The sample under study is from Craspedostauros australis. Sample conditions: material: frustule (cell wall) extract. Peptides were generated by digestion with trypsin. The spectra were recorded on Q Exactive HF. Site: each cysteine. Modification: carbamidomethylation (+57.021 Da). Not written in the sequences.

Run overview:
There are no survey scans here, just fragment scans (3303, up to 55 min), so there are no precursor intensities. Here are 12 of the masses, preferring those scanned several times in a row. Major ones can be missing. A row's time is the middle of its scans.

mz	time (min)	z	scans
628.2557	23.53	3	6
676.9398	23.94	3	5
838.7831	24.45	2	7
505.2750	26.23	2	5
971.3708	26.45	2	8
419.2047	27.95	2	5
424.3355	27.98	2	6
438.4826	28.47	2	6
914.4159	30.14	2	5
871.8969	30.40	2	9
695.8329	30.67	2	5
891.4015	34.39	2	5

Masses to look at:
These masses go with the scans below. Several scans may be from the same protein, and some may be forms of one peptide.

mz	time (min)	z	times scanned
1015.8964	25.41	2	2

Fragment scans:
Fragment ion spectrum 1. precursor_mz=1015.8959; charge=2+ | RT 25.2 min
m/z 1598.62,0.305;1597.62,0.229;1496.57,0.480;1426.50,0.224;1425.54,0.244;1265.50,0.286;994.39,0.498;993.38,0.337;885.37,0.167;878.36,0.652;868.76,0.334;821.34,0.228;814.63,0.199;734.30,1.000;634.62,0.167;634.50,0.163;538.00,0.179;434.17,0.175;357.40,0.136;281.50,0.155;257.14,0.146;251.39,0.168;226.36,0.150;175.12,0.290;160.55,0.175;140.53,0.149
Possible peptides: no confident match

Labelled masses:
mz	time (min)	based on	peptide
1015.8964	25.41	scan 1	unassigned